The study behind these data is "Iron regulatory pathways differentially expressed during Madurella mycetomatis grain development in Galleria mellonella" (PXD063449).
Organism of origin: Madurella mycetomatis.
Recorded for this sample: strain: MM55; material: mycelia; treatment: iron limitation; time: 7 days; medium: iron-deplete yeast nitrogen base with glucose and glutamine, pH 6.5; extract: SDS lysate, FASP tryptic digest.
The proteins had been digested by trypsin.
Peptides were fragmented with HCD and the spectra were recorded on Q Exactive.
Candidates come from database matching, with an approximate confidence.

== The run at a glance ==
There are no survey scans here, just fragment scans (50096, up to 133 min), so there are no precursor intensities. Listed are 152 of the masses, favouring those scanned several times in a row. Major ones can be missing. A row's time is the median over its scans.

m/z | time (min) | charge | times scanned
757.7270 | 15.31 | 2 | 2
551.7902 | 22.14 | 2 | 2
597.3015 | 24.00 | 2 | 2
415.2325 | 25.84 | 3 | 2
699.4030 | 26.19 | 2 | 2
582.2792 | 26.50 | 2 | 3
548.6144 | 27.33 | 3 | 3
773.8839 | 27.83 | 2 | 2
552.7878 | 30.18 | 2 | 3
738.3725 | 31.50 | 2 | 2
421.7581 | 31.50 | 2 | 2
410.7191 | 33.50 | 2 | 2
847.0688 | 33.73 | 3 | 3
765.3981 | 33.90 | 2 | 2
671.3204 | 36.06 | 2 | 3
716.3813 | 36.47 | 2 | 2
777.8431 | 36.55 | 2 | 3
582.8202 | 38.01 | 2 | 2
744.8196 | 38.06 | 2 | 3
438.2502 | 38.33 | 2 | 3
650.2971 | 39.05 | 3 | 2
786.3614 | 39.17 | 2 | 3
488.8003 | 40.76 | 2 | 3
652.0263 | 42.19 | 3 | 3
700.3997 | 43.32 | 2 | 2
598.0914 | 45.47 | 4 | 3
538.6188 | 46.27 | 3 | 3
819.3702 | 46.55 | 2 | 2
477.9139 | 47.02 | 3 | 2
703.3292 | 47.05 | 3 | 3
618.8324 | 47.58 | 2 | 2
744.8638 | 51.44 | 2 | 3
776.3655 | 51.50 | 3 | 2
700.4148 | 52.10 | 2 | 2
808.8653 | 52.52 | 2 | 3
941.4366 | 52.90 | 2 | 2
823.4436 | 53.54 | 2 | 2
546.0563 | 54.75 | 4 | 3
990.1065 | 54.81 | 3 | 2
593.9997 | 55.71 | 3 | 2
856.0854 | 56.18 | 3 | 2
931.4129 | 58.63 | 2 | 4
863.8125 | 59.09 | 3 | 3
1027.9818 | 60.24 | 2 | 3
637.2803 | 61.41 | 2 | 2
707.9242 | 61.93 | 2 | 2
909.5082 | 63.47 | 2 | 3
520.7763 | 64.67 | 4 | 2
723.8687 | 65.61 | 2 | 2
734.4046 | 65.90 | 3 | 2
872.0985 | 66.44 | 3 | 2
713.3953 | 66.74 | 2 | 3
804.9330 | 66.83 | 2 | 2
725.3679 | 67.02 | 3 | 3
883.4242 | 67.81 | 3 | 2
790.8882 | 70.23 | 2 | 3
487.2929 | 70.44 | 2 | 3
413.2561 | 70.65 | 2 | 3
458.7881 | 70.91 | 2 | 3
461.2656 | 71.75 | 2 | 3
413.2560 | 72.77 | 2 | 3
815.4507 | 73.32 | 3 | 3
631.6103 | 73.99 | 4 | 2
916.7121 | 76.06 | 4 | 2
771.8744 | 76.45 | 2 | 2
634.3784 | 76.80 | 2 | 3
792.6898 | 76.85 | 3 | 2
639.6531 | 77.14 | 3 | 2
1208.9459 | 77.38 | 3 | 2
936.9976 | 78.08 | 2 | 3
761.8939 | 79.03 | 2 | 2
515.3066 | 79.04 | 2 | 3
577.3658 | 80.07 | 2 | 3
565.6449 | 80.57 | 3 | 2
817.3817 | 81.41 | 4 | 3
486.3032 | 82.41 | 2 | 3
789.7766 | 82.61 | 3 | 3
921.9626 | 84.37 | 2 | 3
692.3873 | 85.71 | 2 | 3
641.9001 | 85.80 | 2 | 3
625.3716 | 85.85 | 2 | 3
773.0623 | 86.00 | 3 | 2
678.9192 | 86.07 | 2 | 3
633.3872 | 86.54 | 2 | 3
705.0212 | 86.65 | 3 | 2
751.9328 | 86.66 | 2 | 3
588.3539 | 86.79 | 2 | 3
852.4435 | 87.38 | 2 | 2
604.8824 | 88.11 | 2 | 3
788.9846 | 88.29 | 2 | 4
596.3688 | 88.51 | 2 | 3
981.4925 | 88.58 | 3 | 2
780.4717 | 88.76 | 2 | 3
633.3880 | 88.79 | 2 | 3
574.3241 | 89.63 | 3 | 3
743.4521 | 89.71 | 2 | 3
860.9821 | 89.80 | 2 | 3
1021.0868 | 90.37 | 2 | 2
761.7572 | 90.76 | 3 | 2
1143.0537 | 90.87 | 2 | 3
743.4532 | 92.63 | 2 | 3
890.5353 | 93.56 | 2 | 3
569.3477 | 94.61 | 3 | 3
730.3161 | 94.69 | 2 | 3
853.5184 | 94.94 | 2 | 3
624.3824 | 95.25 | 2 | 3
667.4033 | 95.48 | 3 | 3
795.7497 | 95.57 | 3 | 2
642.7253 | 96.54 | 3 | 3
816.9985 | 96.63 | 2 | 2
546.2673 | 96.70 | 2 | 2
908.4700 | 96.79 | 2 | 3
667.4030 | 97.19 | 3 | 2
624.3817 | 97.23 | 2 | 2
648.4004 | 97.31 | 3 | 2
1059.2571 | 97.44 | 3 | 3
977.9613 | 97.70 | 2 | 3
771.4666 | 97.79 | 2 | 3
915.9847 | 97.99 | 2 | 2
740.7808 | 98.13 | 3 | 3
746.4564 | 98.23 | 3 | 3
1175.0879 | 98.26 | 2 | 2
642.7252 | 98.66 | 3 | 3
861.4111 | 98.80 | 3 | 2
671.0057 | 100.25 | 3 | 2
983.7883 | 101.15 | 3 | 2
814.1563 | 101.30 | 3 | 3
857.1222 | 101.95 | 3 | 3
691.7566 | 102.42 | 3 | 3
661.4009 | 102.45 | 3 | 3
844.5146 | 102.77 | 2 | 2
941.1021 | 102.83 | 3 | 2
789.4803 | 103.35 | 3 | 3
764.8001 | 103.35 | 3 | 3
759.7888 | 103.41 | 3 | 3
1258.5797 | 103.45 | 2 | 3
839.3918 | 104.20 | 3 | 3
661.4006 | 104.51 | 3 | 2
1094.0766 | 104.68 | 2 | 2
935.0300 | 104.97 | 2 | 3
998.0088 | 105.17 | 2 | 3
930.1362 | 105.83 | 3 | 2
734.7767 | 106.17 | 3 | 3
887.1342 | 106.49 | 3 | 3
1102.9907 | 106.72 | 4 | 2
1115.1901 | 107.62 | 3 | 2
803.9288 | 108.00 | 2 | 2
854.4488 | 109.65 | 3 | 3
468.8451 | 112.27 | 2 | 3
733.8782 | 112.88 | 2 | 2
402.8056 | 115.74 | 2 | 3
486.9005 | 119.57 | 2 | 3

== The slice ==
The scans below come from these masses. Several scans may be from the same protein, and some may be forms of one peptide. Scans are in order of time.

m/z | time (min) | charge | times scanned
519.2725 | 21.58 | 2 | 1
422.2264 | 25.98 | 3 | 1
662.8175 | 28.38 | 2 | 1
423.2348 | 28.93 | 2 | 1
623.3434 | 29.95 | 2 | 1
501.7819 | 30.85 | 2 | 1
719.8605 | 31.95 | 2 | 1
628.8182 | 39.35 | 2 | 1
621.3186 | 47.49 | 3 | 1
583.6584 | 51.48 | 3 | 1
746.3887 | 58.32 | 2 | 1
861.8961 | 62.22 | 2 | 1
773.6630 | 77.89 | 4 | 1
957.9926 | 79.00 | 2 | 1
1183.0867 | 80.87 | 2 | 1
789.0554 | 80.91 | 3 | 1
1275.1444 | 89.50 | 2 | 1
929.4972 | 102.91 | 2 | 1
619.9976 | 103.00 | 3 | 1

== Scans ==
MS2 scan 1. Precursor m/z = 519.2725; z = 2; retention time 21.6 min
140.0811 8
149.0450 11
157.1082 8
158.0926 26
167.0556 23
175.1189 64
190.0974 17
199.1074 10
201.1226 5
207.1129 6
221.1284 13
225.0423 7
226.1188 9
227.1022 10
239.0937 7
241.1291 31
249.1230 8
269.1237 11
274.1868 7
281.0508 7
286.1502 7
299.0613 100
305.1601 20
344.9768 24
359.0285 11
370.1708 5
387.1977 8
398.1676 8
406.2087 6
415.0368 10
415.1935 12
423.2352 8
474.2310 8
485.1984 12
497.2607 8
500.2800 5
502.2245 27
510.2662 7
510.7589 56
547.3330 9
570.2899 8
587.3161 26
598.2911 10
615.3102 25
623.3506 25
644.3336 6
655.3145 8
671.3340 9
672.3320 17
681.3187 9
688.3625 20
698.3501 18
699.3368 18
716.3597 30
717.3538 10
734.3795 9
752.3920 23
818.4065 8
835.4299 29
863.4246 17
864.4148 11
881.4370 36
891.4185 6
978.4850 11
Putative peptide: REESLTFR [99%]
Protein: Translation initiation factor RLI1 (MMYC01_206112, A0A175VZZ2)
Labelled peaks:
175.12  y1
510.76  parent-17^2
881.44  y7
716.36  b6
835.43  a7
502.22  b4
587.32  a5
158.09  y1-17
615.31  b5
623.35  y5
752.39  y6
688.36  a6
305.16  y2-17
699.34  b6-17
698.35  b6-18
863.42  b7
221.13  int(TF-28)
415.19  b3
485.20  b4-17
269.12  b2-17
864.41  y7-17
734.38  y6-18
474.23  a4
387.20  a3
249.12  int(TF)
157.11  y1-18
423.24  y3
398.17  b3-17
510.27  parent-18^2
286.15  b2
406.21  y3-17
201.12  int(SL)

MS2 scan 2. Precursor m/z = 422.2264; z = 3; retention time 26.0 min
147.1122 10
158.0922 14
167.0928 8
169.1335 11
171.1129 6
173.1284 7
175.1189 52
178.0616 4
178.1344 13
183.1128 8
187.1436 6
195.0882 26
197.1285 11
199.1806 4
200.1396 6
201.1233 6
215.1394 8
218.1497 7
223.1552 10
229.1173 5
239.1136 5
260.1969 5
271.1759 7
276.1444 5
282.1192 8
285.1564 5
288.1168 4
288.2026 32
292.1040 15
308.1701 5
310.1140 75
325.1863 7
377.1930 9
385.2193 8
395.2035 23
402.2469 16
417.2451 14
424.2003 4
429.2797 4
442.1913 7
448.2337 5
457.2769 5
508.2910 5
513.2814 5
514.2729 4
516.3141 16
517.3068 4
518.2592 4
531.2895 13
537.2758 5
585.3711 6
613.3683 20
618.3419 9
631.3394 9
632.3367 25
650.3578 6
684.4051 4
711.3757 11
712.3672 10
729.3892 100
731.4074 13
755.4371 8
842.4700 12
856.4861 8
Putative peptide: LDGHIPTENLR [99%]
Protein: Translation initiation factor RLI1 (MMYC01_206112, A0A175VZZ2)
Labelled peaks:
729.39  y6
310.11  int(DGH)
175.12  y1
288.20  y2
195.09  int(GH)
632.34  y5
402.25  y3
158.09  y1-17
531.29  y4
842.47  y7
711.38  y6-18
712.37  y6-17
385.22  y3-17
167.09  int(GH-28)
271.18  y2-17
442.19  int(PTEN)
201.12  a2
308.17  b6-18^2
513.28  y4-18
229.12  b2

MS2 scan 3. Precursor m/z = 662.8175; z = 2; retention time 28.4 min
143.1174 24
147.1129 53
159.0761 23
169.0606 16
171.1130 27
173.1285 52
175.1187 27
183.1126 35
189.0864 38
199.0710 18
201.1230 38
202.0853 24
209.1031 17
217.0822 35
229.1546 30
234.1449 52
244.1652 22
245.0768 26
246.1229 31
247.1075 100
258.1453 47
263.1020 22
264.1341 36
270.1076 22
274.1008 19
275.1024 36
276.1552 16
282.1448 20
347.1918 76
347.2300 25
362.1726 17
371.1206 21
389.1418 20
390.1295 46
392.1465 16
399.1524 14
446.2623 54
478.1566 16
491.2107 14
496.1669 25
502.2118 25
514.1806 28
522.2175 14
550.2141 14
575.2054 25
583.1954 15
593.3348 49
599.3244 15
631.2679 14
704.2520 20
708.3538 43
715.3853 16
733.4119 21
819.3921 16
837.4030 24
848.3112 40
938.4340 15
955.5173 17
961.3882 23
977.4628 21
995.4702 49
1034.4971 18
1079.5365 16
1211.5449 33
Putative peptide: ISEGTEDFVAEK [99%]
Protein: Translation initiation factor RLI1 (MMYC01_206112, A0A175VZZ2)
Labelled peaks:
347.19  y3
446.26  y4
147.11  y1
173.13  a2
593.33  y5
995.47  y9
258.15  y2-18
708.35  y6
201.12  b2
183.11  b2-18
1211.54  y11
837.40  y7
977.46  y9-18
362.17  int(DFV)
276.16  y2
392.15  int(EDF)
819.39  y7-18
938.43  y8
491.21  int(EDFV)

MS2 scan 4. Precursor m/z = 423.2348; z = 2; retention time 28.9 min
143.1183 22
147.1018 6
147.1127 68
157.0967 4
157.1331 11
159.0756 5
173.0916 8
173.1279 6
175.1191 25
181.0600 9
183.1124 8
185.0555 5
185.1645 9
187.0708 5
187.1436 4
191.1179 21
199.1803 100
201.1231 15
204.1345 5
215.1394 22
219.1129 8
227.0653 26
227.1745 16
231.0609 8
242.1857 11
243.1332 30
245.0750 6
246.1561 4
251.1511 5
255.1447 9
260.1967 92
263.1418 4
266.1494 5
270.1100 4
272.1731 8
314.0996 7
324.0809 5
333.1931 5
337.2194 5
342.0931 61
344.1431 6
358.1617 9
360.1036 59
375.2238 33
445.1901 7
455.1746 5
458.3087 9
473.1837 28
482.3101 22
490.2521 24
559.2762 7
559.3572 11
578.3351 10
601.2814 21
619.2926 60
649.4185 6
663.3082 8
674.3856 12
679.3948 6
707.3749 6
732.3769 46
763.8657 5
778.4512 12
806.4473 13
Putative peptide: LLEDDLK [98%]
Protein: Translation initiation factor RLI1 (MMYC01_206112, A0A175VZZ2)
Labelled peaks:
199.18  a2
260.20  y2
147.11  y1
342.09  int(EDD-18)
619.29  y5
360.10  int(EDD)
732.38  y6
375.22  y3
243.13  int(LE)
473.18  int(LEDD)
227.07  int(ED-18)
490.25  y4
215.14  int(LE-28)
601.28  y5-18
227.17  b2
242.19  y2-18
358.16  int(LED)
231.06  int(DD)
344.14  int(DDL)
245.08  int(ED)

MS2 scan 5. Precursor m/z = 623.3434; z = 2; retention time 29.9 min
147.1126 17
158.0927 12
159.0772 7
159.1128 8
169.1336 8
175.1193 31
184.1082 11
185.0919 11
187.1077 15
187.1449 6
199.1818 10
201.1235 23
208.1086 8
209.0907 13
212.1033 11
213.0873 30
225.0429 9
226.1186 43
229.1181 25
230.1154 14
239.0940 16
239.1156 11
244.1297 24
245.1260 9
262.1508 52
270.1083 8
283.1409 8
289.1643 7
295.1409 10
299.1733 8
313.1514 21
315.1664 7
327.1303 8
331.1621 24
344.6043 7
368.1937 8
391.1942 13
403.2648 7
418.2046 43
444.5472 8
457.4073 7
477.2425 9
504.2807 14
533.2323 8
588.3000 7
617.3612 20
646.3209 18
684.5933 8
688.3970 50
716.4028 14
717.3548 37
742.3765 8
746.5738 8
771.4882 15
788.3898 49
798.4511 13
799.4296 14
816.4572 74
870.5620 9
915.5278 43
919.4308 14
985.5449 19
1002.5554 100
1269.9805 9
Putative peptide: DKSVQALIESR [99%]
Protein: Translation initiation factor RLI1 (MMYC01_206112, A0A175VZZ2)
Labelled peaks:
1002.56  y9
816.46  y7
262.15  y2
688.40  y6
915.53  y8
226.12  b2-18
175.12  y1
244.13  b2
331.16  b3
313.15  b3-18
617.36  y5
187.11  int(SV)
504.28  y4
799.43  y7-17
391.19  y3
798.45  y7-18
158.09  y1-17
245.13  y2-17
159.11  int(SV-28)
299.17  int(VQA)
315.17  b6^2

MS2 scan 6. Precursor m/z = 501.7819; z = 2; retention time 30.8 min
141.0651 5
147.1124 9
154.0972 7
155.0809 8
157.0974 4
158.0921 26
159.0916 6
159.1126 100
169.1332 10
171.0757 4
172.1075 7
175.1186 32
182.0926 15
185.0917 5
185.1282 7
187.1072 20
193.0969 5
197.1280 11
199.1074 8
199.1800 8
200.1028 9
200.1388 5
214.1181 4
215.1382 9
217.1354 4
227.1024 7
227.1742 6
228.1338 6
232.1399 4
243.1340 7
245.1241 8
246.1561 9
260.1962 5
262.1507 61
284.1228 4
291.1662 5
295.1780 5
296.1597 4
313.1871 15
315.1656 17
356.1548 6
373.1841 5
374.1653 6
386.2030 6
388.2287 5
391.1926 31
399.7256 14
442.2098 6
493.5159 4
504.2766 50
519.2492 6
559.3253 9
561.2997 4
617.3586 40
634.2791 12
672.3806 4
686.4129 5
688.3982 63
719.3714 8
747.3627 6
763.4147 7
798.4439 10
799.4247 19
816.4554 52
Against scan 5, the neutral mass is about 243.12 Da lighter. The peaks in common include that scan's y1, y2, y3, y4, y5, y6 and y7.
Putative peptide: SVQALIESR [99%]
Protein: Translation initiation factor RLI1 (MMYC01_206112, A0A175VZZ2)
Labelled peaks:
159.11  a2
688.40  y6
262.15  y2
816.46  y7
504.28  y4
617.36  y5
175.12  y1
391.19  y3
158.09  y1-17
187.11  b2
799.42  y7-17
315.17  b3
313.19  int(QAL)
399.73  y7-18^2
798.44  y7-18
200.10  int(QA)
215.14  int(IE-28)
199.18  int(LI-28)
245.12  y2-17
243.13  int(IE)
172.11  int(QA-28)
185.13  int(AL)
228.13  int(VQ)
227.17  int(LI)
374.17  y3-17
386.20  b4
373.18  y3-18
200.14  int(VQ-28)

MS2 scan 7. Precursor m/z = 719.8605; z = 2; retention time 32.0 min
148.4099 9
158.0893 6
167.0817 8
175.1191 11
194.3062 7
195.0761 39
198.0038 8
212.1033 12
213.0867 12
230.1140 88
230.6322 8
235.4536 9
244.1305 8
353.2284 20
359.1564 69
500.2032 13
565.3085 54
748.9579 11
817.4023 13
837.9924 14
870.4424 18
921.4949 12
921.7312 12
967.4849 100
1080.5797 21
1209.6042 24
Putative peptide: ESAAIPTYRTSDK [65%]
Protein: MACPF domain-containing protein (MMYC01_205647, A0A175W599), if the peptide is right
Labelled peaks:
967.48  y8
230.11  int(SAA)
359.16  b4
1080.58  y9
870.44  y7
212.10  int(SAA-18)
244.13  y2-18

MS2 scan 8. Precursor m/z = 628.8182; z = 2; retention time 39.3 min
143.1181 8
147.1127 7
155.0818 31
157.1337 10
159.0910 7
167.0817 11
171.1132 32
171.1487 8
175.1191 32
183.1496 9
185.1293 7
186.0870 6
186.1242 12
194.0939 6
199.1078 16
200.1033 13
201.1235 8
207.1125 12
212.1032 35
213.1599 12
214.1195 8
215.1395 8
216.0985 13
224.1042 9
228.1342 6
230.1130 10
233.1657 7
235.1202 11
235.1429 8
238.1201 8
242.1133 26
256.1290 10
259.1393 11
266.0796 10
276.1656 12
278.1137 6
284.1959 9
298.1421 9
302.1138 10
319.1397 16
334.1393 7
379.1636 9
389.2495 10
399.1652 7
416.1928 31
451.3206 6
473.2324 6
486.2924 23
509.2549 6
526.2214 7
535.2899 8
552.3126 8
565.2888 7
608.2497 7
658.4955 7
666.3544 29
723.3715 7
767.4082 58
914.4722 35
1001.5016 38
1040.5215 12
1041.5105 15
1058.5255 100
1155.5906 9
Putative peptide: not identified

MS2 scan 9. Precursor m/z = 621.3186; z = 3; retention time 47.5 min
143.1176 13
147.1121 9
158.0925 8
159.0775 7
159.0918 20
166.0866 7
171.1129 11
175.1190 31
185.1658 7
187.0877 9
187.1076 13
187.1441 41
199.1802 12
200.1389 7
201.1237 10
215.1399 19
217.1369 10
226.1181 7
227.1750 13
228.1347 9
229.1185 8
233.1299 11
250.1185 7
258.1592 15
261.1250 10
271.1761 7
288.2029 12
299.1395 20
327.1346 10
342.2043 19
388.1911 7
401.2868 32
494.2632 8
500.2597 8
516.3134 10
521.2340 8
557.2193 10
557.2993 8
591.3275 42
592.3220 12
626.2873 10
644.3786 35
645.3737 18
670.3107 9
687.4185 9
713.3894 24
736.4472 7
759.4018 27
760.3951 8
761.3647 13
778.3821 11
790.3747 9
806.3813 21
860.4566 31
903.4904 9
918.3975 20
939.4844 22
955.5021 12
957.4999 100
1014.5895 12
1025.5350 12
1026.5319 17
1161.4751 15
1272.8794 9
Putative peptide: VWDKNYVPTDQDLLR [99%]
Protein: Guanine nucleotide-binding protein alpha-2 subunit (MMYC01_209334, A0A175VSG5)
Labelled peaks:
957.50  y8
644.38  y5
401.29  y3
175.12  y1
759.40  y6
939.48  y8-18
806.38  b6
159.09  imm. W
342.20  int(DLL)
258.16  a2
288.20  y2
557.22  int(PTDQD)
516.31  y4
626.29  b5-17
521.23  int(DKNY)
158.09  y1-17
271.18  y2-17

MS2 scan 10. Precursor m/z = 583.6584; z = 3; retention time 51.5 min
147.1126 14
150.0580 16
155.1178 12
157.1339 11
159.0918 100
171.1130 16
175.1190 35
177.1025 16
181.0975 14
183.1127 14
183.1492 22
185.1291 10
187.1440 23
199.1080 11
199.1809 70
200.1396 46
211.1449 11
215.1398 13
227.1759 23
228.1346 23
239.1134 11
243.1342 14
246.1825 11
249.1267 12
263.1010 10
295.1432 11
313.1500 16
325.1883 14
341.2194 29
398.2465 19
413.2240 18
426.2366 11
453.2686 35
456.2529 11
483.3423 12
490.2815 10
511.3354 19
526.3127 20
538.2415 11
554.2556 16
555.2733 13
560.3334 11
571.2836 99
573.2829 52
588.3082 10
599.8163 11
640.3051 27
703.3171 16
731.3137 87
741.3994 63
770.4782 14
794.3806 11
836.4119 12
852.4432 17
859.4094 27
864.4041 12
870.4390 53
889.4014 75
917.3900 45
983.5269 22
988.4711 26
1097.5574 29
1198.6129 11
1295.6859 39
Putative peptide: IINLPTNLESQITHR [99%]
Protein: Translation initiation factor RLI1 (MMYC01_206112, A0A175VZZ2)
Labelled peaks:
199.18  a2
741.40  y6
870.44  y7
1295.69  y11
175.12  y1
1097.56  y9
341.22  b3
227.18  b2
983.53  y8
526.31  y4
413.22  y3
852.44  y7-18
313.15  int(PTN)
325.19  int(NLP)
555.27  int(PTNLE)
426.24  int(NLPT)
1198.61  y10
599.82  y10^2

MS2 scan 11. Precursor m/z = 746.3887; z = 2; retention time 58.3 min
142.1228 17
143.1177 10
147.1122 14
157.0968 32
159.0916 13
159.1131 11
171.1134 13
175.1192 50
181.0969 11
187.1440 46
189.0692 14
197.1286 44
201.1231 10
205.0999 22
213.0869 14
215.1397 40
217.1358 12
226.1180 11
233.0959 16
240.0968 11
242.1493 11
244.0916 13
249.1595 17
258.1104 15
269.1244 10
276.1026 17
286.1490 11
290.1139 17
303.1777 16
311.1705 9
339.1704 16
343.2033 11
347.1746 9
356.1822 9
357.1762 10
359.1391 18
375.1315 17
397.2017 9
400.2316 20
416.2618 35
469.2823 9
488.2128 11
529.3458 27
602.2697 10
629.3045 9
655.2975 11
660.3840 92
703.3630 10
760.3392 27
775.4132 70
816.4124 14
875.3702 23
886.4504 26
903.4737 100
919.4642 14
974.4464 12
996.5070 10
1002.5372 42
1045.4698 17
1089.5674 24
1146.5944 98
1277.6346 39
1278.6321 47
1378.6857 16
Putative peptide: ITMGSVQDMIIQR [99%]
Protein: Guanine nucleotide-binding protein alpha-2 subunit (MMYC01_209334, A0A175VSG5)
Labelled peaks:
903.47  y7
1146.59  y10
660.38  y5
775.41  y6
175.12  y1
1278.63  y11 isotope
187.14  a2
197.13  b2-18
1002.54  y8
215.14  b2
1277.63  y11
416.26  y3
529.35  y4
886.45  y7-17
1089.57  y9
205.10  int(TM-28)
375.13  int(QDM)
276.10  int(MGS)
1378.69  y12
303.18  y2
233.10  int(TM)
189.07  int(MG)
244.09  int(QD)
286.15  y2-17
242.15  int(IQ)

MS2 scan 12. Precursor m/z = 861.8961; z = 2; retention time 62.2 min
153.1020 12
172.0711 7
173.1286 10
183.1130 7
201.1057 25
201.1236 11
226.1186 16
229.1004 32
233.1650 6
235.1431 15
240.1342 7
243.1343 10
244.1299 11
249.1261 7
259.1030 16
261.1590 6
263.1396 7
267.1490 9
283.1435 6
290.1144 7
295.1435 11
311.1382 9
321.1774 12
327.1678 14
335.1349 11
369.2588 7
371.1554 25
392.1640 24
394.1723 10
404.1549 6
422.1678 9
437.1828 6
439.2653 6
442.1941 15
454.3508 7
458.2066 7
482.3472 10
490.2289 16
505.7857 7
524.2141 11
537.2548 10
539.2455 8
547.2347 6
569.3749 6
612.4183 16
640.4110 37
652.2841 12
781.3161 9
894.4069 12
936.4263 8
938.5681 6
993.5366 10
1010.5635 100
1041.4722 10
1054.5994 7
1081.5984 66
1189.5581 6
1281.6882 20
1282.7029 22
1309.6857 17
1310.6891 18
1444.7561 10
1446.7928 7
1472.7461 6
Putative peptide: LSGNYFFLEDTDKSS [90%]
Protein: Translation initiation factor RLI1 (MMYC01_206112, A0A175VZZ2)
Labelled peaks:
894.41  y8
652.28  y6
321.18  y3
201.12  b2
537.25  y5
173.13  a2
1041.47  y9
781.32  y7
240.13  b3-18
183.11  b2-18

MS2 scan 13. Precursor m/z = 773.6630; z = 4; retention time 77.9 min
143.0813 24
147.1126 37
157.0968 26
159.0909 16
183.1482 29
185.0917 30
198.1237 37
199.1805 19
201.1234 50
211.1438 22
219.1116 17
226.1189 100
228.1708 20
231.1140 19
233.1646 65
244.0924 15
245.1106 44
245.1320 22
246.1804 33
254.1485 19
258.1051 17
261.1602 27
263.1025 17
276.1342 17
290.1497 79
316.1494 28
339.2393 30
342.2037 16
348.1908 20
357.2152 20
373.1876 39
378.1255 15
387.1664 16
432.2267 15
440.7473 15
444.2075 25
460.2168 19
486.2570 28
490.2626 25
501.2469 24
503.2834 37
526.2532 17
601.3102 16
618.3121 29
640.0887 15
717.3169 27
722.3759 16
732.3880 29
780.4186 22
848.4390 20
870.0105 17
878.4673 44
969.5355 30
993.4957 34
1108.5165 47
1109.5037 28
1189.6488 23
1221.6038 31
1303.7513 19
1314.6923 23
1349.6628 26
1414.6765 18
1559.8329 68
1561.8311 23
Putative peptide: AAFLSPQFQTDVVKPLKLDDFIDQEVK [90%]
Protein: Translation initiation factor RLI1 (MMYC01_206112, A0A175VZZ2)
Labelled peaks:
290.15  b3
1559.83  y13
1108.52  y9
878.47  y7
373.19  int(PQF)
503.28  y4
147.11  y1
993.50  y8
246.18  y2
1221.60  y10
339.24  int(KPL)
618.31  y5
316.15  int(TDV)
486.26  y4-17
717.32  int(PQFQTD)
490.26  b5
444.21  int(QTDV)
501.25  int(PQFQ)
143.08  b2
780.42  y13^2
357.22  y3-18
348.19  int(FLS)
228.17  y2-18
460.22  int(SPQF)

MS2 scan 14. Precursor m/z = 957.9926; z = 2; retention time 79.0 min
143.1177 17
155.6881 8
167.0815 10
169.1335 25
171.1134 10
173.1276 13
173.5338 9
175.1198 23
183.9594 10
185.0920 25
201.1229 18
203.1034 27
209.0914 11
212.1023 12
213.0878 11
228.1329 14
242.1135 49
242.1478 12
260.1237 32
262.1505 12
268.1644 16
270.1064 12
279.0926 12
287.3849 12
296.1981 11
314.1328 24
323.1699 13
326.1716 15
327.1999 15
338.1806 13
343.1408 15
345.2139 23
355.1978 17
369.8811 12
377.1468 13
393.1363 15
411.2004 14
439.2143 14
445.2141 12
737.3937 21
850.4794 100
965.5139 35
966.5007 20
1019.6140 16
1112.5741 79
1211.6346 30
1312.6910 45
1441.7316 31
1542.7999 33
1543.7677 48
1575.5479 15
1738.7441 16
Putative peptide: TTGITETVFDLGQLTYR [99%]
Protein: Guanine nucleotide-binding protein alpha-2 subunit (MMYC01_209334, A0A175VSG5)
Labelled peaks:
850.48  y7
1112.57  y9
242.11  b3-18
1312.69  y11
965.51  y8
1542.80  y13
260.12  b3
1441.73  y12
1211.63  y10
203.10  b2
185.09  b2-18
175.12  y1
737.39  y6
201.12  int(TV)
143.12  int(GI-28)
355.20  b4-18
338.18  y2
173.13  int(TV-28)
242.15  int(QL)
171.11  int(GI)

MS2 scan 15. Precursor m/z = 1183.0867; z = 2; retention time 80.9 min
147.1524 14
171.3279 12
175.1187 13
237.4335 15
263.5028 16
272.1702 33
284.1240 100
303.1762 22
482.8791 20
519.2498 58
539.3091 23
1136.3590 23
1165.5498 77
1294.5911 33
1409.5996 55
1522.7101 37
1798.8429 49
Putative peptide: GLPADIYLIDEPSAYLDSEQR [90%]
Protein: Translation initiation factor RLI1 (MMYC01_206112, A0A175VZZ2)
Labelled peaks:
284.12  int(PAD)
1165.55  y10
519.25  y4
1409.60  y12
1798.84  y15
1522.71  y13
1294.59  y11
303.18  y2
175.12  y1

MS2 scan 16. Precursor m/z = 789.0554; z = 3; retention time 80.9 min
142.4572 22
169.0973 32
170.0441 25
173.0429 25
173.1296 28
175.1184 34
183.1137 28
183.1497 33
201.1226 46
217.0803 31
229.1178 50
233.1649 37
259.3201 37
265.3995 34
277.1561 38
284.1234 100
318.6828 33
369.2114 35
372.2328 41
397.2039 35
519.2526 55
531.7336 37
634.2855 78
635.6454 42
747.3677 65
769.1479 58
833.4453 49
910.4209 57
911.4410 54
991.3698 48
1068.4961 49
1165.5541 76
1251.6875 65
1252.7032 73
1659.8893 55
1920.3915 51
Same neutral mass as scan 15, at another charge and at about the same time. The peaks in common include scan 15's y1, y4 and y10.
Putative peptide: GLPADIYLIDEPSAYLDSEQR [90%]
Protein: Translation initiation factor RLI1 (MMYC01_206112, A0A175VZZ2)
Labelled peaks:
284.12  int(PAD)
634.29  y5
1165.55  y10
747.37  y6
910.42  y7
519.25  y4
1068.50  y9
175.12  y1

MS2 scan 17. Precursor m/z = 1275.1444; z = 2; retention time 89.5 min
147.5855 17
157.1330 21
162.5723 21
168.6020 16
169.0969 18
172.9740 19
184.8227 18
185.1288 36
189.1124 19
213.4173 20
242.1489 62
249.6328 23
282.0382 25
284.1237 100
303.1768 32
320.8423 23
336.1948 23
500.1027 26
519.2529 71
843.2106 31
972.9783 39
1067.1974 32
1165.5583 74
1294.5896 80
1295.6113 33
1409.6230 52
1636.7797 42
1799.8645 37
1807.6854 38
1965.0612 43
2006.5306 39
Against scan 15, this peptide measures about 184.12 Da heavier. Recurring here: that scan's y2, y4, y10, y11 and y12.
Putative peptide: ALGLPADIYLIDEPSAYLDSEQR [90%]
Protein: Translation initiation factor RLI1 (MMYC01_206112, A0A175VZZ2)
Labelled peaks:
284.12  int(PAD)
1294.59  y11
1165.56  y10
519.25  y4
242.15  b3
1409.62  y12
185.13  b2
303.18  y2
157.13  a2

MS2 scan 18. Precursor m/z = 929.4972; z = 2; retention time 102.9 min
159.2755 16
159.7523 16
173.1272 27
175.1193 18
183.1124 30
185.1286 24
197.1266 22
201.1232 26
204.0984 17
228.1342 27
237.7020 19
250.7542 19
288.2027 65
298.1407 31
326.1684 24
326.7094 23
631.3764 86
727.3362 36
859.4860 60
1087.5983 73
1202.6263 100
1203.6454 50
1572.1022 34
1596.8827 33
Putative peptide: LSLDNLDEVLDTLELR [90%]
Protein: Translation initiation factor RLI1 (MMYC01_206112, A0A175VZZ2)
Labelled peaks:
1202.63  y10
631.38  y5
1087.60  y9
288.20  y2
859.49  y7
183.11  b2-18
173.13  a2
228.13  int(NL)
201.12  b2
175.12  y1

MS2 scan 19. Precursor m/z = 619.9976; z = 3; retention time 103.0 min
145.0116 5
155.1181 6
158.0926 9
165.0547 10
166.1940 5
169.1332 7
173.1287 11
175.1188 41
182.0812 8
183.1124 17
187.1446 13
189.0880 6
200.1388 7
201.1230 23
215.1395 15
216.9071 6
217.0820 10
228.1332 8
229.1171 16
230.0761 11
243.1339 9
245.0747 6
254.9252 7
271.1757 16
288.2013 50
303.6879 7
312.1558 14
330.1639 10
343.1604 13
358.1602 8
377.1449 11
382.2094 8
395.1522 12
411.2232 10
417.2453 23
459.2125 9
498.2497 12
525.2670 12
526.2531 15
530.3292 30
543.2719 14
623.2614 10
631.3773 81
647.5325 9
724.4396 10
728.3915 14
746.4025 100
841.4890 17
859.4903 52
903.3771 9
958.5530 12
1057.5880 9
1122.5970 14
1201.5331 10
Same neutral mass as scan 18, at another charge and at about the same time. The peaks in common include that scan's b2, y1, y2, y5 and y7.
Putative peptide: LSLDNLDEVLDTLELR [99%]
Protein: Translation initiation factor RLI1 (MMYC01_206112, A0A175VZZ2)
Labelled peaks:
746.40  y6
631.38  y5
859.49  y7
288.20  y2
175.12  y1
530.33  y4
417.25  y3
201.12  b2
183.11  b2-18
271.18  y2-17
229.12  int(LD)
215.14  int(TL)
526.25  b5-17
728.39  y6-18
543.27  b5
312.16  int(LDT-18)
343.16  int(LDN)
187.14  int(TL-28)
958.55  y8
525.27  b5-18
230.08  int(DN)
173.13  a2
217.08  int(DT)
411.22  b4-18
330.16  int(LDT)
243.13  int(LE)
158.09  y1-17
228.13  int(NL)
358.16  int(LDE)
200.14  int(NL-28)
189.09  int(DT-28)
245.07  int(DE)

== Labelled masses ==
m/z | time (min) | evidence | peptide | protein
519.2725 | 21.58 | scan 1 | REESLTFR | Translation initiation factor RLI1 (A0A175VZZ2)
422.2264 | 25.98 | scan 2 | LDGHIPTENLR | Translation initiation factor RLI1 (A0A175VZZ2)
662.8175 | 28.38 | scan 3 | ISEGTEDFVAEK | Translation initiation factor RLI1 (A0A175VZZ2)
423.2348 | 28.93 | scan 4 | LLEDDLK | Translation initiation factor RLI1 (A0A175VZZ2)
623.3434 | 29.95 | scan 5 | DKSVQALIESR | Translation initiation factor RLI1 (A0A175VZZ2)
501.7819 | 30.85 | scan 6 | SVQALIESR | Translation initiation factor RLI1 (A0A175VZZ2)
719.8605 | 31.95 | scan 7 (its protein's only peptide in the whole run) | ESAAIPTYRTSDK (uncertain) | MACPF domain-containing protein (A0A175W599), if the peptide is right (rests on one peptide)
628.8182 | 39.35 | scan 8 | no label | -
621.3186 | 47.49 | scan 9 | VWDKNYVPTDQDLLR | Guanine nucleotide-binding protein alpha-2 subunit (A0A175VSG5)
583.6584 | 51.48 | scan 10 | IINLPTNLESQITHR | Translation initiation factor RLI1 (A0A175VZZ2)
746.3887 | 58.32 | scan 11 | ITMGSVQDMIIQR | Guanine nucleotide-binding protein alpha-2 subunit (A0A175VSG5)
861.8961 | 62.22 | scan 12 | LSGNYFFLEDTDKSS | Translation initiation factor RLI1 (A0A175VZZ2)
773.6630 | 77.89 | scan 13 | AAFLSPQFQTDVVKPLKLDDFIDQEVK | Translation initiation factor RLI1 (A0A175VZZ2)
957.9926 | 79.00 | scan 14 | TTGITETVFDLGQLTYR | Guanine nucleotide-binding protein alpha-2 subunit (A0A175VSG5)
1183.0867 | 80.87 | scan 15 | GLPADIYLIDEPSAYLDSEQR | Translation initiation factor RLI1 (A0A175VZZ2)
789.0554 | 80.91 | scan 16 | GLPADIYLIDEPSAYLDSEQR | Translation initiation factor RLI1 (A0A175VZZ2)
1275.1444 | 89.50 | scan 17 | ALGLPADIYLIDEPSAYLDSEQR | Translation initiation factor RLI1 (A0A175VZZ2)
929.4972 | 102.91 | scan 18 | LSLDNLDEVLDTLELR | Translation initiation factor RLI1 (A0A175VZZ2)
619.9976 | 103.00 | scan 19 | LSLDNLDEVLDTLELR | Translation initiation factor RLI1 (A0A175VZZ2)

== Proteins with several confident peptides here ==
- Scans 1, 2, 3, 4, 5, 6, 10, 12, 13, 15, 16, 17, 18 and 19: 12 peptides of Translation initiation factor RLI1 (MMYC01_206112, A0A175VZZ2). These scans cover residues 66-80, 153-159, 178-204, 310-320, 322-341, 431-457, 472-494 and 587-601 of its 601 residues.
- Scans 9, 11 and 14: 3 peptides of Guanine nucleotide-binding protein alpha-2 subunit (MMYC01_209334, A0A175VSG5). These scans cover residues 164-178, 183-199 and 337-349 of its 356 residues.